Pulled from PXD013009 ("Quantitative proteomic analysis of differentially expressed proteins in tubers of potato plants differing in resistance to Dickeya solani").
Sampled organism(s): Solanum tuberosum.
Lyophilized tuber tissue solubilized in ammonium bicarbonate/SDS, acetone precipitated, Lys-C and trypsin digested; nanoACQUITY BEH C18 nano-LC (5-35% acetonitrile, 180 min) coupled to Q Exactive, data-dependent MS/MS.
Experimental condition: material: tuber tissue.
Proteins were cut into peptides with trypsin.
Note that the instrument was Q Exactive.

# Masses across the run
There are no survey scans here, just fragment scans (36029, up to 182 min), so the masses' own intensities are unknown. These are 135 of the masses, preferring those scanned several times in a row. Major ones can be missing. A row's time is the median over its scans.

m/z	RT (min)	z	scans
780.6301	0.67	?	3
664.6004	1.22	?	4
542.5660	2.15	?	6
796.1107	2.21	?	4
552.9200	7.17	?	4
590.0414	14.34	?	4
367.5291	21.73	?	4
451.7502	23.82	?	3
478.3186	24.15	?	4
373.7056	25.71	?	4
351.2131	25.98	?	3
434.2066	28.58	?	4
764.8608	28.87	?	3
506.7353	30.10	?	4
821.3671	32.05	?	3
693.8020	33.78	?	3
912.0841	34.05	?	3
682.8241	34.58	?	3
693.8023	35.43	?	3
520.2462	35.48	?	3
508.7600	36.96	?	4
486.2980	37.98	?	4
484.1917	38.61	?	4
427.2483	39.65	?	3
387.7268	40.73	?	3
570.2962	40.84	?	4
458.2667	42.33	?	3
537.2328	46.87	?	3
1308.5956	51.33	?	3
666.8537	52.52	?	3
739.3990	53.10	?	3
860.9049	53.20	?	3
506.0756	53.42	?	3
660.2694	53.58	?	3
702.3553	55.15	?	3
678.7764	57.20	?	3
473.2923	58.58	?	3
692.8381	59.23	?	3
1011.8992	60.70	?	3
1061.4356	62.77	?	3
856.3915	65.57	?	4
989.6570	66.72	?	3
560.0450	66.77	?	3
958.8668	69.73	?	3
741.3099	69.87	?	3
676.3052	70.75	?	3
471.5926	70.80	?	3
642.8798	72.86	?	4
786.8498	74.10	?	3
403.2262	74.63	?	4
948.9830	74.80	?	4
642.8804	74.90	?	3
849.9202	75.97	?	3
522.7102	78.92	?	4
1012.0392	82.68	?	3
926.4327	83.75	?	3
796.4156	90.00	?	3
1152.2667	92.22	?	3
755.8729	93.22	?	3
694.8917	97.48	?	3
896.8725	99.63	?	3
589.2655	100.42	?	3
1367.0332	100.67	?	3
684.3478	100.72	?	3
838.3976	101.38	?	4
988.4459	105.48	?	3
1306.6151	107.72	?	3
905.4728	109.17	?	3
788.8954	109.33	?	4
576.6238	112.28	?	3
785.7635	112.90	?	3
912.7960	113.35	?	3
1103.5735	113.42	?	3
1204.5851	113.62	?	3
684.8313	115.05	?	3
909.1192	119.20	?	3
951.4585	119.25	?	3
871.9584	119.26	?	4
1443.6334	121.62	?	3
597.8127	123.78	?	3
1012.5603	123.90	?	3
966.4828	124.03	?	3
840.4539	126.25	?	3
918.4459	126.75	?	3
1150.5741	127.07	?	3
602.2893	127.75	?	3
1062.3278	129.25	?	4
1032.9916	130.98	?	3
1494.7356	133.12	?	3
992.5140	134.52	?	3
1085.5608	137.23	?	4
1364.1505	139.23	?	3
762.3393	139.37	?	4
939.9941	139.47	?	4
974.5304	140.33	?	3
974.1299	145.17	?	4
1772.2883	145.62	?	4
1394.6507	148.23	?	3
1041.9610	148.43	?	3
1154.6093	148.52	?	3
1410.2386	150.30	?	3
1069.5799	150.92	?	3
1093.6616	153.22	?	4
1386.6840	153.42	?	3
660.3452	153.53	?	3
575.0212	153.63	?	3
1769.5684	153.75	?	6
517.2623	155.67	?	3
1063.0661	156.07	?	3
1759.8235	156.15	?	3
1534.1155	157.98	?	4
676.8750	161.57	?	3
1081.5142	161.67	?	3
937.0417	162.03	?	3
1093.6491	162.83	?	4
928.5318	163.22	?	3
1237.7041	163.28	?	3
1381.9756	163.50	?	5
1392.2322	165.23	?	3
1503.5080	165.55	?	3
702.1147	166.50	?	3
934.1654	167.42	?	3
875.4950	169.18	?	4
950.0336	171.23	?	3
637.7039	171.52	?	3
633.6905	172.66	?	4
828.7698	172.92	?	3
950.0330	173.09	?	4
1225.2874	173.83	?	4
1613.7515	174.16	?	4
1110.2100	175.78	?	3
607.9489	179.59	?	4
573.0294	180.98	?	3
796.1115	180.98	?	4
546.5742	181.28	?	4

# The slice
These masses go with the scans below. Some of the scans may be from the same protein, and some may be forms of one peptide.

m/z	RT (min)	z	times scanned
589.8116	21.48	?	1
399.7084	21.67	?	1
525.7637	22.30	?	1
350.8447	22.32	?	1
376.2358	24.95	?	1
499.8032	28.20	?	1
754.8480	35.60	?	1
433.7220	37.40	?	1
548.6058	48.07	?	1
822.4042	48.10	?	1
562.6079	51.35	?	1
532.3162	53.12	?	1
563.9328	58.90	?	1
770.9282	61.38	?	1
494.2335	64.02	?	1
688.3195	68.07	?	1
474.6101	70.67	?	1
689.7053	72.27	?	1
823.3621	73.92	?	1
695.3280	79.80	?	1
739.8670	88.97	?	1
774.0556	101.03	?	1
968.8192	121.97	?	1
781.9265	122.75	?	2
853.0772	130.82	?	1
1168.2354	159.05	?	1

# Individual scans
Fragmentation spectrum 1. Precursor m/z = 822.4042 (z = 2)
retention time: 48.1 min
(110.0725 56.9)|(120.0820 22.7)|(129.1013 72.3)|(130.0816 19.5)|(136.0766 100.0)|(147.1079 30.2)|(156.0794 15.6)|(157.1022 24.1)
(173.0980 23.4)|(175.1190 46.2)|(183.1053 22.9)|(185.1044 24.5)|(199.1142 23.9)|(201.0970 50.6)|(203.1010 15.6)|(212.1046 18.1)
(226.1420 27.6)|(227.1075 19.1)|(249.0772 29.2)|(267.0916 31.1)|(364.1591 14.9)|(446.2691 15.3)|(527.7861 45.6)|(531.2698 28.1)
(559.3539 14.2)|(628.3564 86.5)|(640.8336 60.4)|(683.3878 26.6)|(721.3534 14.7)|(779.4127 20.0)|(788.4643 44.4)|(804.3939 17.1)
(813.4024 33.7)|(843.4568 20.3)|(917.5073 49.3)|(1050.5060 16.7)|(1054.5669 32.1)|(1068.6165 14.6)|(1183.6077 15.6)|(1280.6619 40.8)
Plausible peptides:
- EAYPEHETQLASIR, high, 99%
Source protein: UspA domain-containing protein (KY290_014944, A0ABQ7VRA3)
Peak annotations:
110.0725 imm H
136.0766 imm Y
175.1190 y1
364.1591 PEH internal
446.2691 y4
527.7861 y9++
559.3539 y5
640.8336 y11++
788.4643 y7
813.4024 p-H2O++
917.5073 y8
1054.5669 y9
1183.6077 y10
1280.6619 y11

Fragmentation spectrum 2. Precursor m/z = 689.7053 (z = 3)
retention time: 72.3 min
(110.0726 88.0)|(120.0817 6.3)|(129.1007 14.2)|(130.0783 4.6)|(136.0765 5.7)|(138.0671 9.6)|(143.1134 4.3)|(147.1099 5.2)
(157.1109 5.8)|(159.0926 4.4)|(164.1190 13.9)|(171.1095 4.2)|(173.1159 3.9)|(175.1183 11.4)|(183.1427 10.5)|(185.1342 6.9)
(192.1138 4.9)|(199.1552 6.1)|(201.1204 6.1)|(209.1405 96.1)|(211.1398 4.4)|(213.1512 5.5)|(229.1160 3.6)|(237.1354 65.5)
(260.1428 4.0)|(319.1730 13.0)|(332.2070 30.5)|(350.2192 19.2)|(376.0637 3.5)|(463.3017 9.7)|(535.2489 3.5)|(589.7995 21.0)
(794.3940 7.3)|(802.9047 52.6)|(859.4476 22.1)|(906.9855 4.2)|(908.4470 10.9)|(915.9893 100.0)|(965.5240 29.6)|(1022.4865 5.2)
Plausible peptides:
- HVLLPITDRNPYLSEGSR, high, 99%
Source protein: UspA domain-containing protein (KY290_014944, A0ABQ7VRA3)
Peak annotations:
110.0726 imm H
136.0765 imm Y
175.1183 y1
209.1405 a2
237.1354 b2
319.1730 y3
332.2070 b3-H2O
350.2192 b3
463.3017 b4
535.2489 y5
589.7995 y10++
794.3940 y14-NH3++
802.9047 y14++
859.4476 y15++
906.9855 y16-H2O++
908.4470 y8
915.9893 y16++
965.5240 y17++
1022.4865 y9

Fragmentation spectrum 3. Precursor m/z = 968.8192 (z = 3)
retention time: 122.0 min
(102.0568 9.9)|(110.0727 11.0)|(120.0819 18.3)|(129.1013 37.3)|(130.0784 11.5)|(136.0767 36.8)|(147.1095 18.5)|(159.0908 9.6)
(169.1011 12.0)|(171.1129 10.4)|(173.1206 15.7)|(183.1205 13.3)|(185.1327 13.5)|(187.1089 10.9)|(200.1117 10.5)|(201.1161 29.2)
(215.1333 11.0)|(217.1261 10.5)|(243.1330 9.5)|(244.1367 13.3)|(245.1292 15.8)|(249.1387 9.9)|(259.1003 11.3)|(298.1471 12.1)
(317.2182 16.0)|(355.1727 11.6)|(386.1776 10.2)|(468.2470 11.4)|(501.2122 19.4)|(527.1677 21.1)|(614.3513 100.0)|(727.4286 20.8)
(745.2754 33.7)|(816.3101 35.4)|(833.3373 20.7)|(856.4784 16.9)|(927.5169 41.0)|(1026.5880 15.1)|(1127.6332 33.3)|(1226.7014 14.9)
Plausible peptides:
- RNDDEDAKEELYSLVTVAEIPAEGLK, high, 99%
Source protein: 60S ribosomal protein L31 (KY290_011423, A0ABQ7W1T5)
Peak annotations:
129.1013 y1-H2O
136.0767 b2++
171.1129 VA internal
243.1330 EL internal
317.2182 y3
386.1776 b3
468.2470 PAEGL internal
614.3513 y6
727.4286 y7
745.2754 b6
816.3101 b7
856.4784 y8
927.5169 y9
1026.5880 y10
1127.6332 y11
1226.7014 y12

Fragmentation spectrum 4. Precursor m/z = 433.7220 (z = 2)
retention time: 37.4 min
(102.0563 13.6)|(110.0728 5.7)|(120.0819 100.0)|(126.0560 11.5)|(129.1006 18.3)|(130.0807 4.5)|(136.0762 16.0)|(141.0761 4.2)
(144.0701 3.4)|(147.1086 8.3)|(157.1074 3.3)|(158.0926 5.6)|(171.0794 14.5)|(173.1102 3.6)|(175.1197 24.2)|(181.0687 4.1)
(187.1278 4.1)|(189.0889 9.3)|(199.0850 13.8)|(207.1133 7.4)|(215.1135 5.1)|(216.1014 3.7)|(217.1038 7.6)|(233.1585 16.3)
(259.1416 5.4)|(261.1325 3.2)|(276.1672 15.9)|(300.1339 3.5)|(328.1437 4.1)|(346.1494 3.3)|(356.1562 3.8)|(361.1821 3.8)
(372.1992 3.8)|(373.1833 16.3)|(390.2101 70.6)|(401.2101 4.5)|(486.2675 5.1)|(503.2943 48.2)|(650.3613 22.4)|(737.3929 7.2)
Plausible peptides:
- ESFINTR, high, 99%
Source protein: Dehydroascorbate reductase (M1BA41)
Peak annotations:
102.0563 a1
120.0819 imm F
157.1074 y1-H2O
158.0926 y1-NH3
175.1197 y1
189.0889 a2
259.1416 y2-NH3
276.1672 y2
372.1992 y3-H2O
373.1833 y3-NH3
390.2101 y3
486.2675 y4-NH3
503.2943 y4
650.3613 y5
737.3929 y6

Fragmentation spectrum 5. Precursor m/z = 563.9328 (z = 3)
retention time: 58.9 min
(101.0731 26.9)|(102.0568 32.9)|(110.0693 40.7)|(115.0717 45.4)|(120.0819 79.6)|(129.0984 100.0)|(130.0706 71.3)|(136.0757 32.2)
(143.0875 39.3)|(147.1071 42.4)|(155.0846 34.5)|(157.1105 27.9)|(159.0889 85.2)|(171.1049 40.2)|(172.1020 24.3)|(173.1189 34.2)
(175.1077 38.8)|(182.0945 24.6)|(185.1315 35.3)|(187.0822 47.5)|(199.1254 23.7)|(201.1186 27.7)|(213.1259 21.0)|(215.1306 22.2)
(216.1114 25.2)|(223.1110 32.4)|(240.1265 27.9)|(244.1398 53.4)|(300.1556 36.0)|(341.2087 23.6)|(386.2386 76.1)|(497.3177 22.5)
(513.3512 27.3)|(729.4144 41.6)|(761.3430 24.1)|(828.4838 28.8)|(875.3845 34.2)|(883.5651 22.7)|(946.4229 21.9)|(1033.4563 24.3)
Plausible peptides:
- QAIGWTSANC(+45.99)DRPPK, fairly high, 90%
Source protein: Peptidase A1 domain-containing protein (KY290_030465, A0ABQ7UNP6)
Peak annotations:
159.0889 imm W
182.0945 b2-H2O
497.3177 y4
761.3430 y6
875.3845 y7
946.4229 y8
1033.4563 y9

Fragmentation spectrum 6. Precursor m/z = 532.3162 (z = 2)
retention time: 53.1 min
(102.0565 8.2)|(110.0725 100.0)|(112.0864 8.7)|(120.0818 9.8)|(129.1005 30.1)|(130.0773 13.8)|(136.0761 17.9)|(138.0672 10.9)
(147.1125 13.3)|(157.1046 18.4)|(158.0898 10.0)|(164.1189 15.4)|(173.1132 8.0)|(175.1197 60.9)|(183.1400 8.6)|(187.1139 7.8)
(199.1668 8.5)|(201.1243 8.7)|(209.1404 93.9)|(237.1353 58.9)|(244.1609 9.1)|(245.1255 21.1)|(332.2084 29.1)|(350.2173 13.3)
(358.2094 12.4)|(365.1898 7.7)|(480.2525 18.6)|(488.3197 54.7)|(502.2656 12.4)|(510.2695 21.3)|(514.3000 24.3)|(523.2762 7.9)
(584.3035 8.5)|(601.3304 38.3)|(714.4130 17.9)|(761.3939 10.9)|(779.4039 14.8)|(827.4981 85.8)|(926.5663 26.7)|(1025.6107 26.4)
Compared with scan 2, the neutral mass is about 1003.48 Da lighter. Shared peaks include scan 2's b2, b3 and y1.
Plausible peptides:
- HVLLPITDR, high, 99%
Source protein: UspA domain-containing protein (KY290_014944, A0ABQ7VRA3)
Peak annotations:
110.0725 imm H
112.0864 imm R-NH3
158.0898 y1-NH3
175.1197 y1
209.1404 a2
237.1353 b2
332.2084 b3-H2O
350.2173 b3
584.3035 y5-NH3
601.3304 y5
714.4130 y6
827.4981 y7
926.5663 y8

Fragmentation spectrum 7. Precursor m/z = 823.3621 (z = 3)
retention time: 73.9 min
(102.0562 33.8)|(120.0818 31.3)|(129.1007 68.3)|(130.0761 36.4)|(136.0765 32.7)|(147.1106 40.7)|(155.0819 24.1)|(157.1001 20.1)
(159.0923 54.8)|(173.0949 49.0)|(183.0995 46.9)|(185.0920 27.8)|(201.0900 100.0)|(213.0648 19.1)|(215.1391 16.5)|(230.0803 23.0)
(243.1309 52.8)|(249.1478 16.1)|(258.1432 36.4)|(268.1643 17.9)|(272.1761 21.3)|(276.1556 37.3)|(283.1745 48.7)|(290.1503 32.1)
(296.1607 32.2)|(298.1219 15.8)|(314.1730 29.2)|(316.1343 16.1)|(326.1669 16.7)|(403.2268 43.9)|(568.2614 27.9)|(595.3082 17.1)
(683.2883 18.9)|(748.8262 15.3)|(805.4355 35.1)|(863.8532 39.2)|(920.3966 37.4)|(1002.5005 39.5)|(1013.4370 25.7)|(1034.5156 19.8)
Plausible peptides:
- EALEWLDDNQNAEKEDYEEK, high, 99%
Source protein: Luminal-binding protein 5 (KY290_018304, A0ABQ7VFK1)
Peak annotations:
102.0562 a1
129.1007 y1-H2O
136.0765 imm Y
147.1106 y1
159.0923 imm W
173.0949 a2
201.0900 b2
258.1432 y2-H2O
276.1556 y2
296.1607 b3-H2O
314.1730 b3
568.2614 y4
683.2883 y5
748.8262 y12++
863.8532 y14++
920.3966 y15++
1013.4370 y16++

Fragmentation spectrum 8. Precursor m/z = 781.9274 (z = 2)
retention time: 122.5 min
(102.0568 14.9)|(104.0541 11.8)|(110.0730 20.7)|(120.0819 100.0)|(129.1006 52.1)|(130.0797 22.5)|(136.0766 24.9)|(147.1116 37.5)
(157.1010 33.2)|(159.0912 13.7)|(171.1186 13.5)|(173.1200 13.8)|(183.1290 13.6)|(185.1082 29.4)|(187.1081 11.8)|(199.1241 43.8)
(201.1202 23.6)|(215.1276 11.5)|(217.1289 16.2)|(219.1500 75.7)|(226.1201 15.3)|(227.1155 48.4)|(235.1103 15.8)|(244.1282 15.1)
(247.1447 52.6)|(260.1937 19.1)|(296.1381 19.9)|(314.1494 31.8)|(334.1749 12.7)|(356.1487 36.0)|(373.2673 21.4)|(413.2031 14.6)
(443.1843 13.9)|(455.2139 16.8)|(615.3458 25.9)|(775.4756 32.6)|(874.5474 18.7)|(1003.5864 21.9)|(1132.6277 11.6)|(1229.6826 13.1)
Plausible peptides:
- VFSPEEVSAMILIK, high, 99%
Source protein: Luminal-binding protein 5 (KY290_018304, A0ABQ7VFK1)
Peak annotations:
104.0541 imm M
120.0819 imm F
129.1006 y1-H2O
147.1116 y1
187.1081 VS internal
219.1500 a2
235.1103 FS internal
247.1447 b2
260.1937 y2
334.1749 b3
356.1487 PEE internal
455.2139 PEEV internal
615.3458 y11++
775.4756 y7
874.5474 y8
1003.5864 y9
1132.6277 y10
1229.6826 y11

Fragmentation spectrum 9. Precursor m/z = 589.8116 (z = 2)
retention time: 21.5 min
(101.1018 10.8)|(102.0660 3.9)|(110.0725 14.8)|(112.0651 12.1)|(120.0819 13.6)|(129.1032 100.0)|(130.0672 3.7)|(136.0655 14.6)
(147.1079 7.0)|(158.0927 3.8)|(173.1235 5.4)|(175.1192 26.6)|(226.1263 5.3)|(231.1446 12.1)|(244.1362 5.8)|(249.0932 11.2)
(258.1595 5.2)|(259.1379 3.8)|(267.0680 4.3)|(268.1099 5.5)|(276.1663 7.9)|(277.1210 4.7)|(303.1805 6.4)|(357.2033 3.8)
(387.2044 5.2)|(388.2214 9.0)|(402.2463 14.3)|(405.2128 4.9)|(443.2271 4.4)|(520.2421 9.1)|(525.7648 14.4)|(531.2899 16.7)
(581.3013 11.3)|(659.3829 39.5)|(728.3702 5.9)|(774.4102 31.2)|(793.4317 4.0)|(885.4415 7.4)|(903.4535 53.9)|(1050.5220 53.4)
Plausible peptides:
- KFEDKEVQR, high, 99%
Source protein: Luminal-binding protein 5 (KY290_018304, A0ABQ7VFK1)
Peak annotations:
120.0819 imm F
158.0927 y1-NH3
175.1192 y1
258.1595 b2-H2O
277.1210 FE internal
303.1805 y2
387.2044 b3-H2O
402.2463 y3
405.2128 b3
443.2271 y7-H2O++
520.2421 b4
525.7648 y8++
531.2899 y4
581.3013 p-NH3++
659.3829 y5
774.4102 y6
885.4415 y7-H2O
903.4535 y7
1050.5220 y8

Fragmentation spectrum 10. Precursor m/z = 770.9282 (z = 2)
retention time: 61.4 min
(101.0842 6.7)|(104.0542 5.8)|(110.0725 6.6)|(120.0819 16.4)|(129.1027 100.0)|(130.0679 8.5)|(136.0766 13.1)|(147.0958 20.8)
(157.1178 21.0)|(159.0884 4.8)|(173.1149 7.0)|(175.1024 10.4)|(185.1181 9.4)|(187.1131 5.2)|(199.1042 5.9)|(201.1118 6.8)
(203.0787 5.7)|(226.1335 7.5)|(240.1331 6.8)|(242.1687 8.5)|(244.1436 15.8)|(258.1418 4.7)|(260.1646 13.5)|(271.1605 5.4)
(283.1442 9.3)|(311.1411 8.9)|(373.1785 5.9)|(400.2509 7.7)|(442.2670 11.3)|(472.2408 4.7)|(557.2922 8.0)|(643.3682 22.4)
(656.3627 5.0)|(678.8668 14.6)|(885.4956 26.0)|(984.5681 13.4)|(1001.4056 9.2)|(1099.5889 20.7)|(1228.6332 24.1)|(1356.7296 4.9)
Plausible peptides:
- ALKEDVIEGWRPK, high, 99%
Source protein: Dehydroascorbate reductase (M1BA41)
Peak annotations:
129.1027 y1-H2O
442.2670 b4
472.2408 KEDV internal
557.2922 b5
643.3682 y5
656.3627 b6
678.8668 y11++
885.4956 y7
984.5681 y8
1099.5889 y9
1228.6332 y10
1356.7296 y11

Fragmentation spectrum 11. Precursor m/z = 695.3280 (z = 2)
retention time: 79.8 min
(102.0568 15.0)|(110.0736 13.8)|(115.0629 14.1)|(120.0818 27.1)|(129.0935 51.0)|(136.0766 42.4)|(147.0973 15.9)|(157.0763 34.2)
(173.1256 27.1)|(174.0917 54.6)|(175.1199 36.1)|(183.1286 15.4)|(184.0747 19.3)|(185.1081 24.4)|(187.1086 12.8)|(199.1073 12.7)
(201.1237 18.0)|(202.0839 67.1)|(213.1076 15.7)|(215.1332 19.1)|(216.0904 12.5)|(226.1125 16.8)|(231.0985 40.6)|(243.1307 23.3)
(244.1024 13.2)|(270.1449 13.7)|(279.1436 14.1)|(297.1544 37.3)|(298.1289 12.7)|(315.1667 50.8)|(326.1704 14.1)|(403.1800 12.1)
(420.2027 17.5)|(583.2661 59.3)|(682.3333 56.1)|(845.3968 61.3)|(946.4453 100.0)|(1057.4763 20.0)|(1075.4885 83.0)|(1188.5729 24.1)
Plausible peptides:
- NSLETYVYNMR, high, 99%
Source protein: Luminal-binding protein 5 (KY290_018304, A0ABQ7VFK1)
Peak annotations:
136.0766 imm Y
175.1199 y1
184.0747 b2-H2O
201.1237 SL internal
202.0839 b2
231.0985 ET internal
297.1544 b3-H2O
315.1667 b3
403.1800 y3-NH3
420.2027 y3
583.2661 y4
682.3333 y5
845.3968 y6
946.4453 y7
1057.4763 y8-H2O
1075.4885 y8
1188.5729 y9

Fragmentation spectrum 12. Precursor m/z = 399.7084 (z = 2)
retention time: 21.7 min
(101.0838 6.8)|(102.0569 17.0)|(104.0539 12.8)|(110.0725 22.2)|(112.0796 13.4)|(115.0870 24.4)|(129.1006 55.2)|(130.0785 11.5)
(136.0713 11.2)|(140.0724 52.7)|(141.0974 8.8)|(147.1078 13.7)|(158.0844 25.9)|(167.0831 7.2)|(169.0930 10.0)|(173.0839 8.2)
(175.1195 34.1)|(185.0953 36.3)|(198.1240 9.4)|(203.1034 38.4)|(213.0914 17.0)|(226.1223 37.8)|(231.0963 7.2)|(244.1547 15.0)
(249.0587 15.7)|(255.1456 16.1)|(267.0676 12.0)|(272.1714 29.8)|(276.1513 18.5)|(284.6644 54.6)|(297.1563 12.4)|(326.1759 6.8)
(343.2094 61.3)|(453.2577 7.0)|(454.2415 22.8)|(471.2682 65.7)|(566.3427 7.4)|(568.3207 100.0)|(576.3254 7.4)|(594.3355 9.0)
Plausible peptides:
- ETPQAPR, high, 99%
Source protein: UBX domain-containing protein (KY290_023211, A0ABQ7V7M3)
Peak annotations:
102.0569 a1
175.1195 y1
203.1034 a2
231.0963 b2
255.1456 y2-NH3
272.1714 y2
276.1513 y5-NH3++
284.6644 y5++
297.1563 PQA internal
343.2094 y3
453.2577 y4-H2O
454.2415 y4-NH3
471.2682 y4
568.3207 y5

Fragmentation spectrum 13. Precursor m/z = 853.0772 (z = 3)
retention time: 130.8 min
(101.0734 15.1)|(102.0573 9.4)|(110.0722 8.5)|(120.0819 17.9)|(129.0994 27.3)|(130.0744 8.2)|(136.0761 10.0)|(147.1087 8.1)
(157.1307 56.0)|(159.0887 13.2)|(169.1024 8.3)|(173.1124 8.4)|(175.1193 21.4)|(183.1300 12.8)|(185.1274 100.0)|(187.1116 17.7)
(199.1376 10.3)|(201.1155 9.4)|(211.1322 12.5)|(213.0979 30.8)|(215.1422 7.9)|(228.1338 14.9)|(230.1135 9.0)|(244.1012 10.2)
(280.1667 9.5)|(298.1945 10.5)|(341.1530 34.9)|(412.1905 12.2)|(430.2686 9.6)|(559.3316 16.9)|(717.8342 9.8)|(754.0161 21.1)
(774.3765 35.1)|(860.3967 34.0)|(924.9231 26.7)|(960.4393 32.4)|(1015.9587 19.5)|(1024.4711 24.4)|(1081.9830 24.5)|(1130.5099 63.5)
Plausible peptides:
- ALLPDQAEGDLAAVC(+45.99)SWPDEVRR, high, 99%
Source protein: Aspergillus nuclease S1 (KY290_016031, A0ABQ7VW89)
Peak annotations:
175.1193 y1
185.1274 b2
280.1667 y4++
559.3316 y4
717.8342 y12++
774.3765 y13++
860.3967 y15++
924.9231 y16++
960.4393 y17++
1015.9587 y18-NH3++
1024.4711 y18++
1081.9830 y19++
1130.5099 y20++

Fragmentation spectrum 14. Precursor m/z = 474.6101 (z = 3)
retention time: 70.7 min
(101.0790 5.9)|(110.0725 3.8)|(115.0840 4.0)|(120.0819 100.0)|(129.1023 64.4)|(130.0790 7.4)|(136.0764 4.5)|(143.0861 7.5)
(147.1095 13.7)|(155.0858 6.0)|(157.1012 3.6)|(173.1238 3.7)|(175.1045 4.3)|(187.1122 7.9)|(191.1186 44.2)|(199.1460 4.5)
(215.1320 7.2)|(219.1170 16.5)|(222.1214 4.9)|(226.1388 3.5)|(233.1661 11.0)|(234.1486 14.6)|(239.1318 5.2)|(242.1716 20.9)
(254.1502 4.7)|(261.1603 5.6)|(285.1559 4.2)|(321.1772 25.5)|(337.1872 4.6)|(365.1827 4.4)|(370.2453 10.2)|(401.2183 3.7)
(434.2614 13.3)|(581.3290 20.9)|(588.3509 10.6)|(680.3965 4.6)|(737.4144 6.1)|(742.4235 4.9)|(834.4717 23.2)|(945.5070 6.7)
Plausible peptides:
- AFLKQPGVFLSSK, high, 99%
Source protein: 40S ribosomal protein S11 (LOC102584890, M1A5H7)
Peak annotations:
120.0819 imm F
129.1023 y1-H2O
191.1186 a2
233.1661 FL-CO internal
254.1502 PGV internal
261.1603 FL internal
321.1772 y3
370.2453 LKQ internal
401.2183 PGVF internal
434.2614 y4
581.3290 y5
588.3509 b5
680.3965 y6
737.4144 y7
742.4235 b7
834.4717 y8
945.5070 y9-NH3

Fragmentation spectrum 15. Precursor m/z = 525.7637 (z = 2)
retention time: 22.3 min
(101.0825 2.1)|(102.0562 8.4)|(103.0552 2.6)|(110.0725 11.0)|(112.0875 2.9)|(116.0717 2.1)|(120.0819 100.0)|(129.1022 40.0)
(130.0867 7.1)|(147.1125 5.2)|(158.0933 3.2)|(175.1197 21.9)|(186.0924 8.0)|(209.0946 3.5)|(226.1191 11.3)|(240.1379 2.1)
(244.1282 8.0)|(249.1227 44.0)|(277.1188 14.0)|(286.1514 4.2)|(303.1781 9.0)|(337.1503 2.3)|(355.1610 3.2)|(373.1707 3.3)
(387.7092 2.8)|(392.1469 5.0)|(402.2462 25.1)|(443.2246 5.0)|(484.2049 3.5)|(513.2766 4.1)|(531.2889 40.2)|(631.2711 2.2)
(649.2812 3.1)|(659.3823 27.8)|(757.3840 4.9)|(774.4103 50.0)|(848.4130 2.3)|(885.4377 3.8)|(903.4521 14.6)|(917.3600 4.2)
Relative to scan 9, this peptide measures about 128.10 Da lighter. Shared peaks include that scan's y1, y2, y3, y4, y5, y6 and y7. Moved by the same mass: scan 9's b3 to 277.1188 (b2 here), b4 to 392.1469 (b3 here).
Plausible peptides:
- FEDKEVQR, high, 99%
Source protein: Luminal-binding protein 5 (KY290_018304, A0ABQ7VFK1)
Peak annotations:
102.0562 imm E
112.0875 imm R-NH3
120.0819 imm F
158.0933 y1-NH3
175.1197 y1
244.1282 DK internal
249.1227 a2
277.1188 b2
286.1514 y2-NH3
303.1781 y2
355.1610 EDK-H2O internal
373.1707 EDK internal
387.7092 y6++
392.1469 b3
402.2462 y3
443.2246 y7-H2O++
513.2766 y4-H2O
531.2889 y4
631.2711 b5-H2O
649.2812 b5
659.3823 y5
757.3840 y6-NH3
774.4103 y6
885.4377 y7-H2O
903.4521 y7

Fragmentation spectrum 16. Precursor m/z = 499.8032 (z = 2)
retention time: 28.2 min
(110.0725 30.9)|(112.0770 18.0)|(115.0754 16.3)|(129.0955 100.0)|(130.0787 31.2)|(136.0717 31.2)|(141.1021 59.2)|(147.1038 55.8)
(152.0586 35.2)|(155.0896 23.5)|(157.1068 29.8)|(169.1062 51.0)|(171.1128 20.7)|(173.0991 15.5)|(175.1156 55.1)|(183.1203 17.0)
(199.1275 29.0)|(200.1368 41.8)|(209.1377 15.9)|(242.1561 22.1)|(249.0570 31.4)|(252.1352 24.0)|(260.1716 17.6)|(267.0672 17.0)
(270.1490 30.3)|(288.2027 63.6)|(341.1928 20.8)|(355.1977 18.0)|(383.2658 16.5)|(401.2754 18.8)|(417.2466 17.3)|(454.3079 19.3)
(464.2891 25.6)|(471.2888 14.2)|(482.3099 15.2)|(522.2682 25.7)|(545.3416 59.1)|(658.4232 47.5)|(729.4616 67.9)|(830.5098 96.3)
Plausible peptides:
- APTAIKEIR, high, 99%
Source protein: 60S ribosomal protein L31 (KY290_011423, A0ABQ7W1T5)
Peak annotations:
141.1021 a2
157.1068 y1-H2O
252.1352 b3-H2O
270.1490 b3
288.2027 y2
417.2466 y3
464.2891 y8++
545.3416 y4
658.4232 y5
729.4616 y6
830.5098 y7

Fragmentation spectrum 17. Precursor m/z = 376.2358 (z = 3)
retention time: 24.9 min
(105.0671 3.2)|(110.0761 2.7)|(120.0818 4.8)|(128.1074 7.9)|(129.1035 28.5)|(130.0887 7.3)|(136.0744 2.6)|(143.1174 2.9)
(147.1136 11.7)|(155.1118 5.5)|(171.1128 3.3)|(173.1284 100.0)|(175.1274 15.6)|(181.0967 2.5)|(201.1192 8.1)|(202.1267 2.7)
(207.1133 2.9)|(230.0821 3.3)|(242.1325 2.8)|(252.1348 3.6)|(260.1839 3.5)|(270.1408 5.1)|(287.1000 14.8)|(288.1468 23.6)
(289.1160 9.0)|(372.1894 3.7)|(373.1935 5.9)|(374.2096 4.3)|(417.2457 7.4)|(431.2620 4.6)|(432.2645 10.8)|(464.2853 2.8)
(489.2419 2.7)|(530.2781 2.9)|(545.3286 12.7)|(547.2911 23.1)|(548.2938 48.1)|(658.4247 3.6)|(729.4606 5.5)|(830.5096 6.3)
Compared with scan 16, this peptide measures about 128.09 Da heavier. Shared peaks include that scan's y3, y5, y6, y7 and y8++.
Plausible peptides:
- KAPTAIKEIR, fairly high, 90%
Source protein: 60S ribosomal protein L31 (KY290_011423, A0ABQ7W1T5)
Peak annotations:
417.2457 y3
464.2853 y8++
658.4247 y5
729.4606 y6
830.5096 y7

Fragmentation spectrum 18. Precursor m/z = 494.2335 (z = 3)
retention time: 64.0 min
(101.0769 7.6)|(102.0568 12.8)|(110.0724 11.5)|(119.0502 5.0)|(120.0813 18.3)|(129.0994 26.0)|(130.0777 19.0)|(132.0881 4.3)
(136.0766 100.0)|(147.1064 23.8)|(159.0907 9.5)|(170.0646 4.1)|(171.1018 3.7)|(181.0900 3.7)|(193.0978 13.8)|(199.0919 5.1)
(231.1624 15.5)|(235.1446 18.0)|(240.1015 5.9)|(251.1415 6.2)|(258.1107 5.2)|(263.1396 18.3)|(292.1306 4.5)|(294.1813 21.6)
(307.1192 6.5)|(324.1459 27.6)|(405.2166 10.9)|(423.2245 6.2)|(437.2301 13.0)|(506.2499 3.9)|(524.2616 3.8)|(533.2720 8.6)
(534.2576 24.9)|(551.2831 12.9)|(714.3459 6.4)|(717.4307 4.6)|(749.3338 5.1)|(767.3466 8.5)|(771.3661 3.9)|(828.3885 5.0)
Plausible peptides:
- WHLSEGGYQEFK, high, 99%
Source protein: UspA domain-containing protein (KY290_014944, A0ABQ7VRA3)
Peak annotations:
110.0724 imm H
120.0813 imm F
136.0766 imm Y
159.0907 imm W
258.1107 QE internal
292.1306 YQ internal
294.1813 y2
324.1459 b2
405.2166 y3-H2O
423.2245 y3
437.2301 b3
506.2499 b4-H2O
524.2616 b4
533.2720 y4-H2O
534.2576 y4-NH3
551.2831 y4
714.3459 y5
749.3338 b7-H2O
767.3466 b7
771.3661 y6
828.3885 y7

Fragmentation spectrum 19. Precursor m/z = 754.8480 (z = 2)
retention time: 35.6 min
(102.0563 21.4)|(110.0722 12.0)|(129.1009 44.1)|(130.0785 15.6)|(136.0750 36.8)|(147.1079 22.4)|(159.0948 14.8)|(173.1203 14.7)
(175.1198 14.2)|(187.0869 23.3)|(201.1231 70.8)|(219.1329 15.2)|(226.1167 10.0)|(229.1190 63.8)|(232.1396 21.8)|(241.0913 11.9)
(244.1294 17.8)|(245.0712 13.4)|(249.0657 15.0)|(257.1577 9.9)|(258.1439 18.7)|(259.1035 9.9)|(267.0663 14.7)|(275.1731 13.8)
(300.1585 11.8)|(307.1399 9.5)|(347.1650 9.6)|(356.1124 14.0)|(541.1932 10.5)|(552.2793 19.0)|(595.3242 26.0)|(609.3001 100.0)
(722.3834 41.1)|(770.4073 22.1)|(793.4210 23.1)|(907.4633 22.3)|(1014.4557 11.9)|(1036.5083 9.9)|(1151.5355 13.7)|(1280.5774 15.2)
Plausible peptides:
- VEEDENAIGGGYQK, high, 99%
Source protein: Uncharacterized protein (M1DAL2)
Peak annotations:
102.0563 imm E
129.1009 y1-H2O
136.0750 imm Y
201.1231 a2
229.1190 b2
258.1439 y2-NH3
275.1731 y2
552.2793 y5
609.3001 y6
722.3834 y7
793.4210 y8
907.4633 y9
1036.5083 y10
1151.5355 y11
1280.5774 y12

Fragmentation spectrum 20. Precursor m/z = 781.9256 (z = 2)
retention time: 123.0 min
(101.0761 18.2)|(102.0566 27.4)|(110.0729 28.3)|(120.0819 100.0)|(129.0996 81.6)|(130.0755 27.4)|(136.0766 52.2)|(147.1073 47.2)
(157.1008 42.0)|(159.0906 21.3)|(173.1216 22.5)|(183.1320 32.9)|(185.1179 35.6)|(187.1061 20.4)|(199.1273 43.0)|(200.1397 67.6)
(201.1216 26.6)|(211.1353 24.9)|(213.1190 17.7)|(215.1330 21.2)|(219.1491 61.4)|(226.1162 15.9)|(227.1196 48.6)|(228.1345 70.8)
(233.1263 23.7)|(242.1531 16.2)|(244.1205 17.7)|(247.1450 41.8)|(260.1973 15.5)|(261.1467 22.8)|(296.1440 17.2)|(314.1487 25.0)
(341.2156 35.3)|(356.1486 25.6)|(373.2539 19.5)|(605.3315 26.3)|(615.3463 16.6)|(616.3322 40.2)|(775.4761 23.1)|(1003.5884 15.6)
Same precursor as scan 8. The peaks in common include that scan's b2, y2, y7, y9 and y11++.
Plausible peptides:
- VFSPEEVSAMILIK, fairly high, 90%
Source protein: Luminal-binding protein 5 (KY290_018304, A0ABQ7VFK1)
Peak annotations:
102.0566 imm E
120.0819 imm F
219.1491 a2
247.1450 b2
260.1973 y2
356.1486 PEE internal
615.3463 y11++
775.4761 y7
1003.5884 y9

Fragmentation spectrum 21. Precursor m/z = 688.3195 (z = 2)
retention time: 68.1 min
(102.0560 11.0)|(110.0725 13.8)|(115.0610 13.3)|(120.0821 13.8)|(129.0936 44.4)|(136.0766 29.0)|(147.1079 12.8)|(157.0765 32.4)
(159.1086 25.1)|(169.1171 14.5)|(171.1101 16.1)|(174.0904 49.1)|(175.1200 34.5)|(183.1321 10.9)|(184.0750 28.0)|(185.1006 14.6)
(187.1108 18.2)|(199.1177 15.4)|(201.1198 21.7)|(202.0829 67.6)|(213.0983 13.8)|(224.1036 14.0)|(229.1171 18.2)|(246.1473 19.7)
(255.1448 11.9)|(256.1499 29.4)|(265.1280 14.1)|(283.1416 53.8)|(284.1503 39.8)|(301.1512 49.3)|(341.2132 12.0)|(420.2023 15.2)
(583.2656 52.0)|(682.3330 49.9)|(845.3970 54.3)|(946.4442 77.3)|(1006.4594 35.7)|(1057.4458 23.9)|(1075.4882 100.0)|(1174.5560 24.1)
Plausible peptides:
- NSVETYVYNMR, high, 99%
Source protein: a variant or close relative of Luminal-binding protein 5 (KY290_018304, A0ABQ7VFK1)
Peak annotations:
102.0560 imm E
136.0766 imm Y
175.1200 y1
202.0829 b2
229.1171 VE internal
283.1416 b3-H2O
301.1512 b3
420.2023 y3
583.2656 y4
682.3330 y5
845.3970 y6
946.4442 y7
1075.4882 y8
1174.5560 y9

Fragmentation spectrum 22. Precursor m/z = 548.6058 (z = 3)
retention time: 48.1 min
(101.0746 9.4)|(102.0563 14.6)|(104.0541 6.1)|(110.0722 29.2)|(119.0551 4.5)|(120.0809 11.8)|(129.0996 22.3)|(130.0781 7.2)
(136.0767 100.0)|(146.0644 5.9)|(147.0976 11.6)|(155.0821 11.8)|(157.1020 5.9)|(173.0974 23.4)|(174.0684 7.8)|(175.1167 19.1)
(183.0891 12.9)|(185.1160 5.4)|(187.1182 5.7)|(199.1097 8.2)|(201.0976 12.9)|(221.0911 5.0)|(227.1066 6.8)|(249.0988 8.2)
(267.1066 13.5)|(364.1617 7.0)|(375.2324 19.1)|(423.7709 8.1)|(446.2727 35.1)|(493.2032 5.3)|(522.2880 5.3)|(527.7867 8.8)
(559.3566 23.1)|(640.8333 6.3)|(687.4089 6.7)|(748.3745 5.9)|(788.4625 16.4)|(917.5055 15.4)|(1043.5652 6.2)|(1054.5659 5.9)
Same neutral mass as scan 1, in a different charge state and at about the same time. Recurring here: that scan's y1, y4, y5, y7, y8, y9, y9++ and y11++.
Plausible peptides:
- EAYPEHETQLASIR, high, 99%
Source protein: UspA domain-containing protein (KY290_014944, A0ABQ7VRA3)
Peak annotations:
102.0563 a1
110.0722 imm H
136.0767 imm Y
175.1167 y1
249.0988 EH-H2O internal
267.1066 EH internal
364.1617 PEH internal
375.2324 y3
446.2727 y4
493.2032 PEHE internal
527.7867 y9++
559.3566 y5
640.8333 y11++
687.4089 y6
788.4625 y7
917.5055 y8
1054.5659 y9

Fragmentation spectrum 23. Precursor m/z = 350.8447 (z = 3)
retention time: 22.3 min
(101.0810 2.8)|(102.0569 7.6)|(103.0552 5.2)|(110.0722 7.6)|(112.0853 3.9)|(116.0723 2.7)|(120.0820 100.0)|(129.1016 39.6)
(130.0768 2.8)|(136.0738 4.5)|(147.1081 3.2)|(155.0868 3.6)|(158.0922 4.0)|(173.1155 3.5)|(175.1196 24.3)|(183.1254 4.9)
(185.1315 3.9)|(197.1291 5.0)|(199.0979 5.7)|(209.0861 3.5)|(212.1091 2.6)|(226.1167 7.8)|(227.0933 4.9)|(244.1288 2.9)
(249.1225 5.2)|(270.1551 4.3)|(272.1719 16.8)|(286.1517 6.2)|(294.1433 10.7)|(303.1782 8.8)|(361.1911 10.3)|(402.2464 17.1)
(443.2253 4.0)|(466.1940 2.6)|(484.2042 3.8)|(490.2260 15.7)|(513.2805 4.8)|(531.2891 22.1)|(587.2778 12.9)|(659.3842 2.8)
The same neutral mass as scan 15, in a different charge state and at about the same time. The peaks in common include scan 15's y1, y2, y3, y4 and y5.
Plausible peptides:
- FEDKEVQR, high, 99%
Source protein: Luminal-binding protein 5 (KY290_018304, A0ABQ7VFK1)
Peak annotations:
120.0820 imm F
158.0922 y1-NH3
175.1196 y1
244.1288 DK internal
249.1225 a2
286.1517 y2-NH3
303.1782 y2
402.2464 y3
443.2253 y7-H2O++
513.2805 y4-H2O
531.2891 y4
659.3842 y5

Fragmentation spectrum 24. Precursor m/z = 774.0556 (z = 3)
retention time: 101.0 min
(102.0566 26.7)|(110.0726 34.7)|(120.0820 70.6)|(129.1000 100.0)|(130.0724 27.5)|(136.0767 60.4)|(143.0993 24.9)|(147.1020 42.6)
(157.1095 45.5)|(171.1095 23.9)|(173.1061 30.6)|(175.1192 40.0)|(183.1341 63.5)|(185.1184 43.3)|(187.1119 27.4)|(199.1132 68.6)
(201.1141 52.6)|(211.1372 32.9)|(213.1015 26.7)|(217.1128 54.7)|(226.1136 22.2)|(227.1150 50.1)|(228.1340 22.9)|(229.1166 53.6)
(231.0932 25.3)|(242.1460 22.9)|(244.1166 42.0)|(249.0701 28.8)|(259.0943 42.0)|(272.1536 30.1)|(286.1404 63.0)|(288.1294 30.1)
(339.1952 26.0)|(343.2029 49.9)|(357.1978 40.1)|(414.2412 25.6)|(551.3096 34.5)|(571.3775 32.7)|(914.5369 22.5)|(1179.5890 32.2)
Plausible peptides:
- IDGVSEALNEIASQNLDHAPAR, fairly high, 90%
Source protein: C2H2-type domain-containing protein (KY290_026483, A0ABQ7UWK5)
Peak annotations:
102.0566 imm E
110.0726 imm H
157.1095 y1-H2O
175.1192 y1
199.1132 y4-NH3++
229.1166 b2
286.1404 b3
343.2029 y3
414.2412 y4
551.3096 y5
1179.5890 y11

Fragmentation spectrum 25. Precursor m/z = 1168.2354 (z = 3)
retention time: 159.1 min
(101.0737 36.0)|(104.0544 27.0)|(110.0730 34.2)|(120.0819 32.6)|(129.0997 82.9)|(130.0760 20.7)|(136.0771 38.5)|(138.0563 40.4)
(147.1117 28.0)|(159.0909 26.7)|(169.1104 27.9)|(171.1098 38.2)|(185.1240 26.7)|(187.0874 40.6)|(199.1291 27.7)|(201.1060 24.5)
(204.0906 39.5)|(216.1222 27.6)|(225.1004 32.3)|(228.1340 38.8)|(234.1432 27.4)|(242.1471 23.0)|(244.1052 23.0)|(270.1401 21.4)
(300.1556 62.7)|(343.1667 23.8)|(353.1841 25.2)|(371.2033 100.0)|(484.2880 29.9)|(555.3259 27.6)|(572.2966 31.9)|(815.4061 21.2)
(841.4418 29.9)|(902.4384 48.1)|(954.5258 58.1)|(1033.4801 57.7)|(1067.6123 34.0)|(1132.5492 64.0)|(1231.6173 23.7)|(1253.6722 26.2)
Plausible peptides:
- LGEGSKPTAIIGEIADDMNLDMVVMSMEAIHSK, high, 99%
Source protein: UspA domain-containing protein (KY290_014944, A0ABQ7VRA3)
Peak annotations:
104.0544 imm M
110.0730 imm H
147.1117 y1
225.1004 HS internal
228.1340 NL internal
234.1432 y2
300.1556 b3
371.2033 y3
484.2880 y4
555.3259 y5
815.4061 y7
841.4418 b9
902.4384 y8
954.5258 b10
1033.4801 y9
1067.6123 b11
1132.5492 y10
1231.6173 y11
1253.6722 b13

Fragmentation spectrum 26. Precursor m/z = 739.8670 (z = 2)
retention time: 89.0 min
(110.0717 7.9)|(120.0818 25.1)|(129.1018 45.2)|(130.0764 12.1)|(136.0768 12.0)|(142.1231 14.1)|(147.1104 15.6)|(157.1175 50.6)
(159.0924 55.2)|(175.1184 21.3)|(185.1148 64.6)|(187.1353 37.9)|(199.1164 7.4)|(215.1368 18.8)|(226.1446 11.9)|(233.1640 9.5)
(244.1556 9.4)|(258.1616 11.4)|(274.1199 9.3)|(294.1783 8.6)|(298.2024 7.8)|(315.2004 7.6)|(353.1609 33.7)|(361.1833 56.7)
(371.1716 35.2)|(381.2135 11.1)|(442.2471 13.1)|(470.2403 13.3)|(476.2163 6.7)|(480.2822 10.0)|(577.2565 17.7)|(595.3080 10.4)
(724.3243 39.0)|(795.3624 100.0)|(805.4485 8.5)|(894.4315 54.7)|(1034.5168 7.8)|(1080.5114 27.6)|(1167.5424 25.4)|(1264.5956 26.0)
Plausible peptides:
- ITPSWVAFTDGER, high, 99%
Source protein: Luminal-binding protein 5 (KY290_018304, A0ABQ7VFK1)
Peak annotations:
120.0818 imm F
159.0924 imm W
175.1184 y1
215.1368 b2
274.1199 SW internal
294.1783 b3-H2O
353.1609 PSW-H2O internal
361.1833 y3
371.1716 PSW internal
381.2135 b4-H2O
470.2403 PSWV internal
577.2565 y5
724.3243 y6
795.3624 y7
894.4315 y8
1080.5114 y9
1167.5424 y10
1264.5956 y11

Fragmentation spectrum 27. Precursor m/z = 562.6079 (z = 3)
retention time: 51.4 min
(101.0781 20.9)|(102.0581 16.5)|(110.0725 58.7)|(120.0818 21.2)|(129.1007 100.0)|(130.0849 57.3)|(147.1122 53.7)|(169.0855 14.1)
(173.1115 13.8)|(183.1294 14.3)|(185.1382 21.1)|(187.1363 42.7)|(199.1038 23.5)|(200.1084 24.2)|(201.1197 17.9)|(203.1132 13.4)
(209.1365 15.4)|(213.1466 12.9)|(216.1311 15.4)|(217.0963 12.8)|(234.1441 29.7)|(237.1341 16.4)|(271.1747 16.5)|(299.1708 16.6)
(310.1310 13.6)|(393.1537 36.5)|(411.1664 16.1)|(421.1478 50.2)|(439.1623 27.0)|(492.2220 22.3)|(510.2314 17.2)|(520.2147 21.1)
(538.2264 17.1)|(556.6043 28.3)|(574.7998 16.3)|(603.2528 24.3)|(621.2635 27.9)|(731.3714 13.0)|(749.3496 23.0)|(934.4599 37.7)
Plausible peptides:
- EGDHVTIGQC(+45.99)RPLSK, fairly high, 90%
Source protein: 40S ribosomal protein S11 (LOC102584890, M1A5H7)
Peak annotations:
110.0725 imm H
129.1007 y1-H2O
130.0849 y1-NH3
147.1122 y1
216.1311 y2-H2O
234.1441 y2
237.1341 HV internal
299.1708 IGQ internal
421.1478 b4-H2O
439.1623 b4
510.2314 a5
520.2147 b5-H2O
538.2264 b5
556.6043 p-H2O+++
574.7998 y10++
621.2635 b6-H2O
731.3714 y6-H2O
934.4599 y8

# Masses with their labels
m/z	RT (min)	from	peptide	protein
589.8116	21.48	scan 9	KFEDKEVQR	Luminal-binding protein 5 (A0ABQ7VFK1)
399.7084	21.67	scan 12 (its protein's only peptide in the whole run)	ETPQAPR	UBX domain-containing protein (A0ABQ7V7M3) (rests on one peptide)
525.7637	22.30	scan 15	FEDKEVQR	Luminal-binding protein 5 (A0ABQ7VFK1)
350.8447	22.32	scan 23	FEDKEVQR	Luminal-binding protein 5 (A0ABQ7VFK1)
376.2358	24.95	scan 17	KAPTAIKEIR	60S ribosomal protein L31 (A0ABQ7W1T5)
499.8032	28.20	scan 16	APTAIKEIR	60S ribosomal protein L31 (A0ABQ7W1T5)
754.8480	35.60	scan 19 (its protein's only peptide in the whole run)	VEEDENAIGGGYQK	Uncharacterized protein (M1DAL2) (rests on one peptide)
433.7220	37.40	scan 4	ESFINTR	Dehydroascorbate reductase (M1BA41)
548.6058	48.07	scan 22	EAYPEHETQLASIR	UspA domain-containing protein (A0ABQ7VRA3)
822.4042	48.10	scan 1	EAYPEHETQLASIR	UspA domain-containing protein (A0ABQ7VRA3)
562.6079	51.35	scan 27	EGDHVTIGQC(+45.99)RPLSK	40S ribosomal protein S11 (M1A5H7)
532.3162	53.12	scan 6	HVLLPITDR	UspA domain-containing protein (A0ABQ7VRA3)
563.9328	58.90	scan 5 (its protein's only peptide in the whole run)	QAIGWTSANC(+45.99)DRPPK	Peptidase A1 domain-containing protein (A0ABQ7UNP6) (rests on one peptide)
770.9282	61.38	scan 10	ALKEDVIEGWRPK	Dehydroascorbate reductase (M1BA41)
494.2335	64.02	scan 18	WHLSEGGYQEFK	UspA domain-containing protein (A0ABQ7VRA3)
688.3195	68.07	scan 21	NSVETYVYNMR	a variant or close relative of Luminal-binding protein 5 (A0ABQ7VFK1)
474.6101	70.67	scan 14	AFLKQPGVFLSSK	40S ribosomal protein S11 (M1A5H7)
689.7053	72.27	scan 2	HVLLPITDRNPYLSEGSR	UspA domain-containing protein (A0ABQ7VRA3)
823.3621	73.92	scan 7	EALEWLDDNQNAEKEDYEEK	Luminal-binding protein 5 (A0ABQ7VFK1)
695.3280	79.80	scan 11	NSLETYVYNMR	Luminal-binding protein 5 (A0ABQ7VFK1)
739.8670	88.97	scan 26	ITPSWVAFTDGER	Luminal-binding protein 5 (A0ABQ7VFK1)
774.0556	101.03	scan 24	IDGVSEALNEIASQNLDHAPAR	C2H2-type domain-containing protein (A0ABQ7UWK5)
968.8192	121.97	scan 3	RNDDEDAKEELYSLVTVAEIPAEGLK	60S ribosomal protein L31 (A0ABQ7W1T5)
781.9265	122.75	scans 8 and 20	VFSPEEVSAMILIK	Luminal-binding protein 5 (A0ABQ7VFK1)
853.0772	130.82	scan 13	ALLPDQAEGDLAAVC(+45.99)SWPDEVRR	Aspergillus nuclease S1 (A0ABQ7VW89)
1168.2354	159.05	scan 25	LGEGSKPTAIIGEIADDMNLDMVVMSMEAIHSK	UspA domain-containing protein (A0ABQ7VRA3)

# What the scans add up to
- Scans 1, 2, 6, 18, 22 and 25: 5 peptides of UspA domain-containing protein (KY290_014944, A0ABQ7VRA3). These scans cover residues 80-97, 125-150 and 155-187 of its 207 residues.
- Scans 3, 16 and 17: 3 peptides of 60S ribosomal protein L31 (KY290_011423, A0ABQ7W1T5). These scans cover residues 33-42 and 84-109 of its 120 residues.
- Scans 4 and 10: 2 peptides of Dehydroascorbate reductase (M1BA41). These scans cover residues 246-265 of its 268 residues.
- Scans 7, 8, 9, 11, 15, 20, 21, 23 and 26: 7 peptides of Luminal-binding protein 5 (KY290_018304, A0ABQ7VFK1) or of its close relatives.
- Scans 14 and 27: 2 peptides of 40S ribosomal protein S11 (LOC102584890, M1A5H7). These scans cover residues 31-43 and 140-154 of its 179 residues.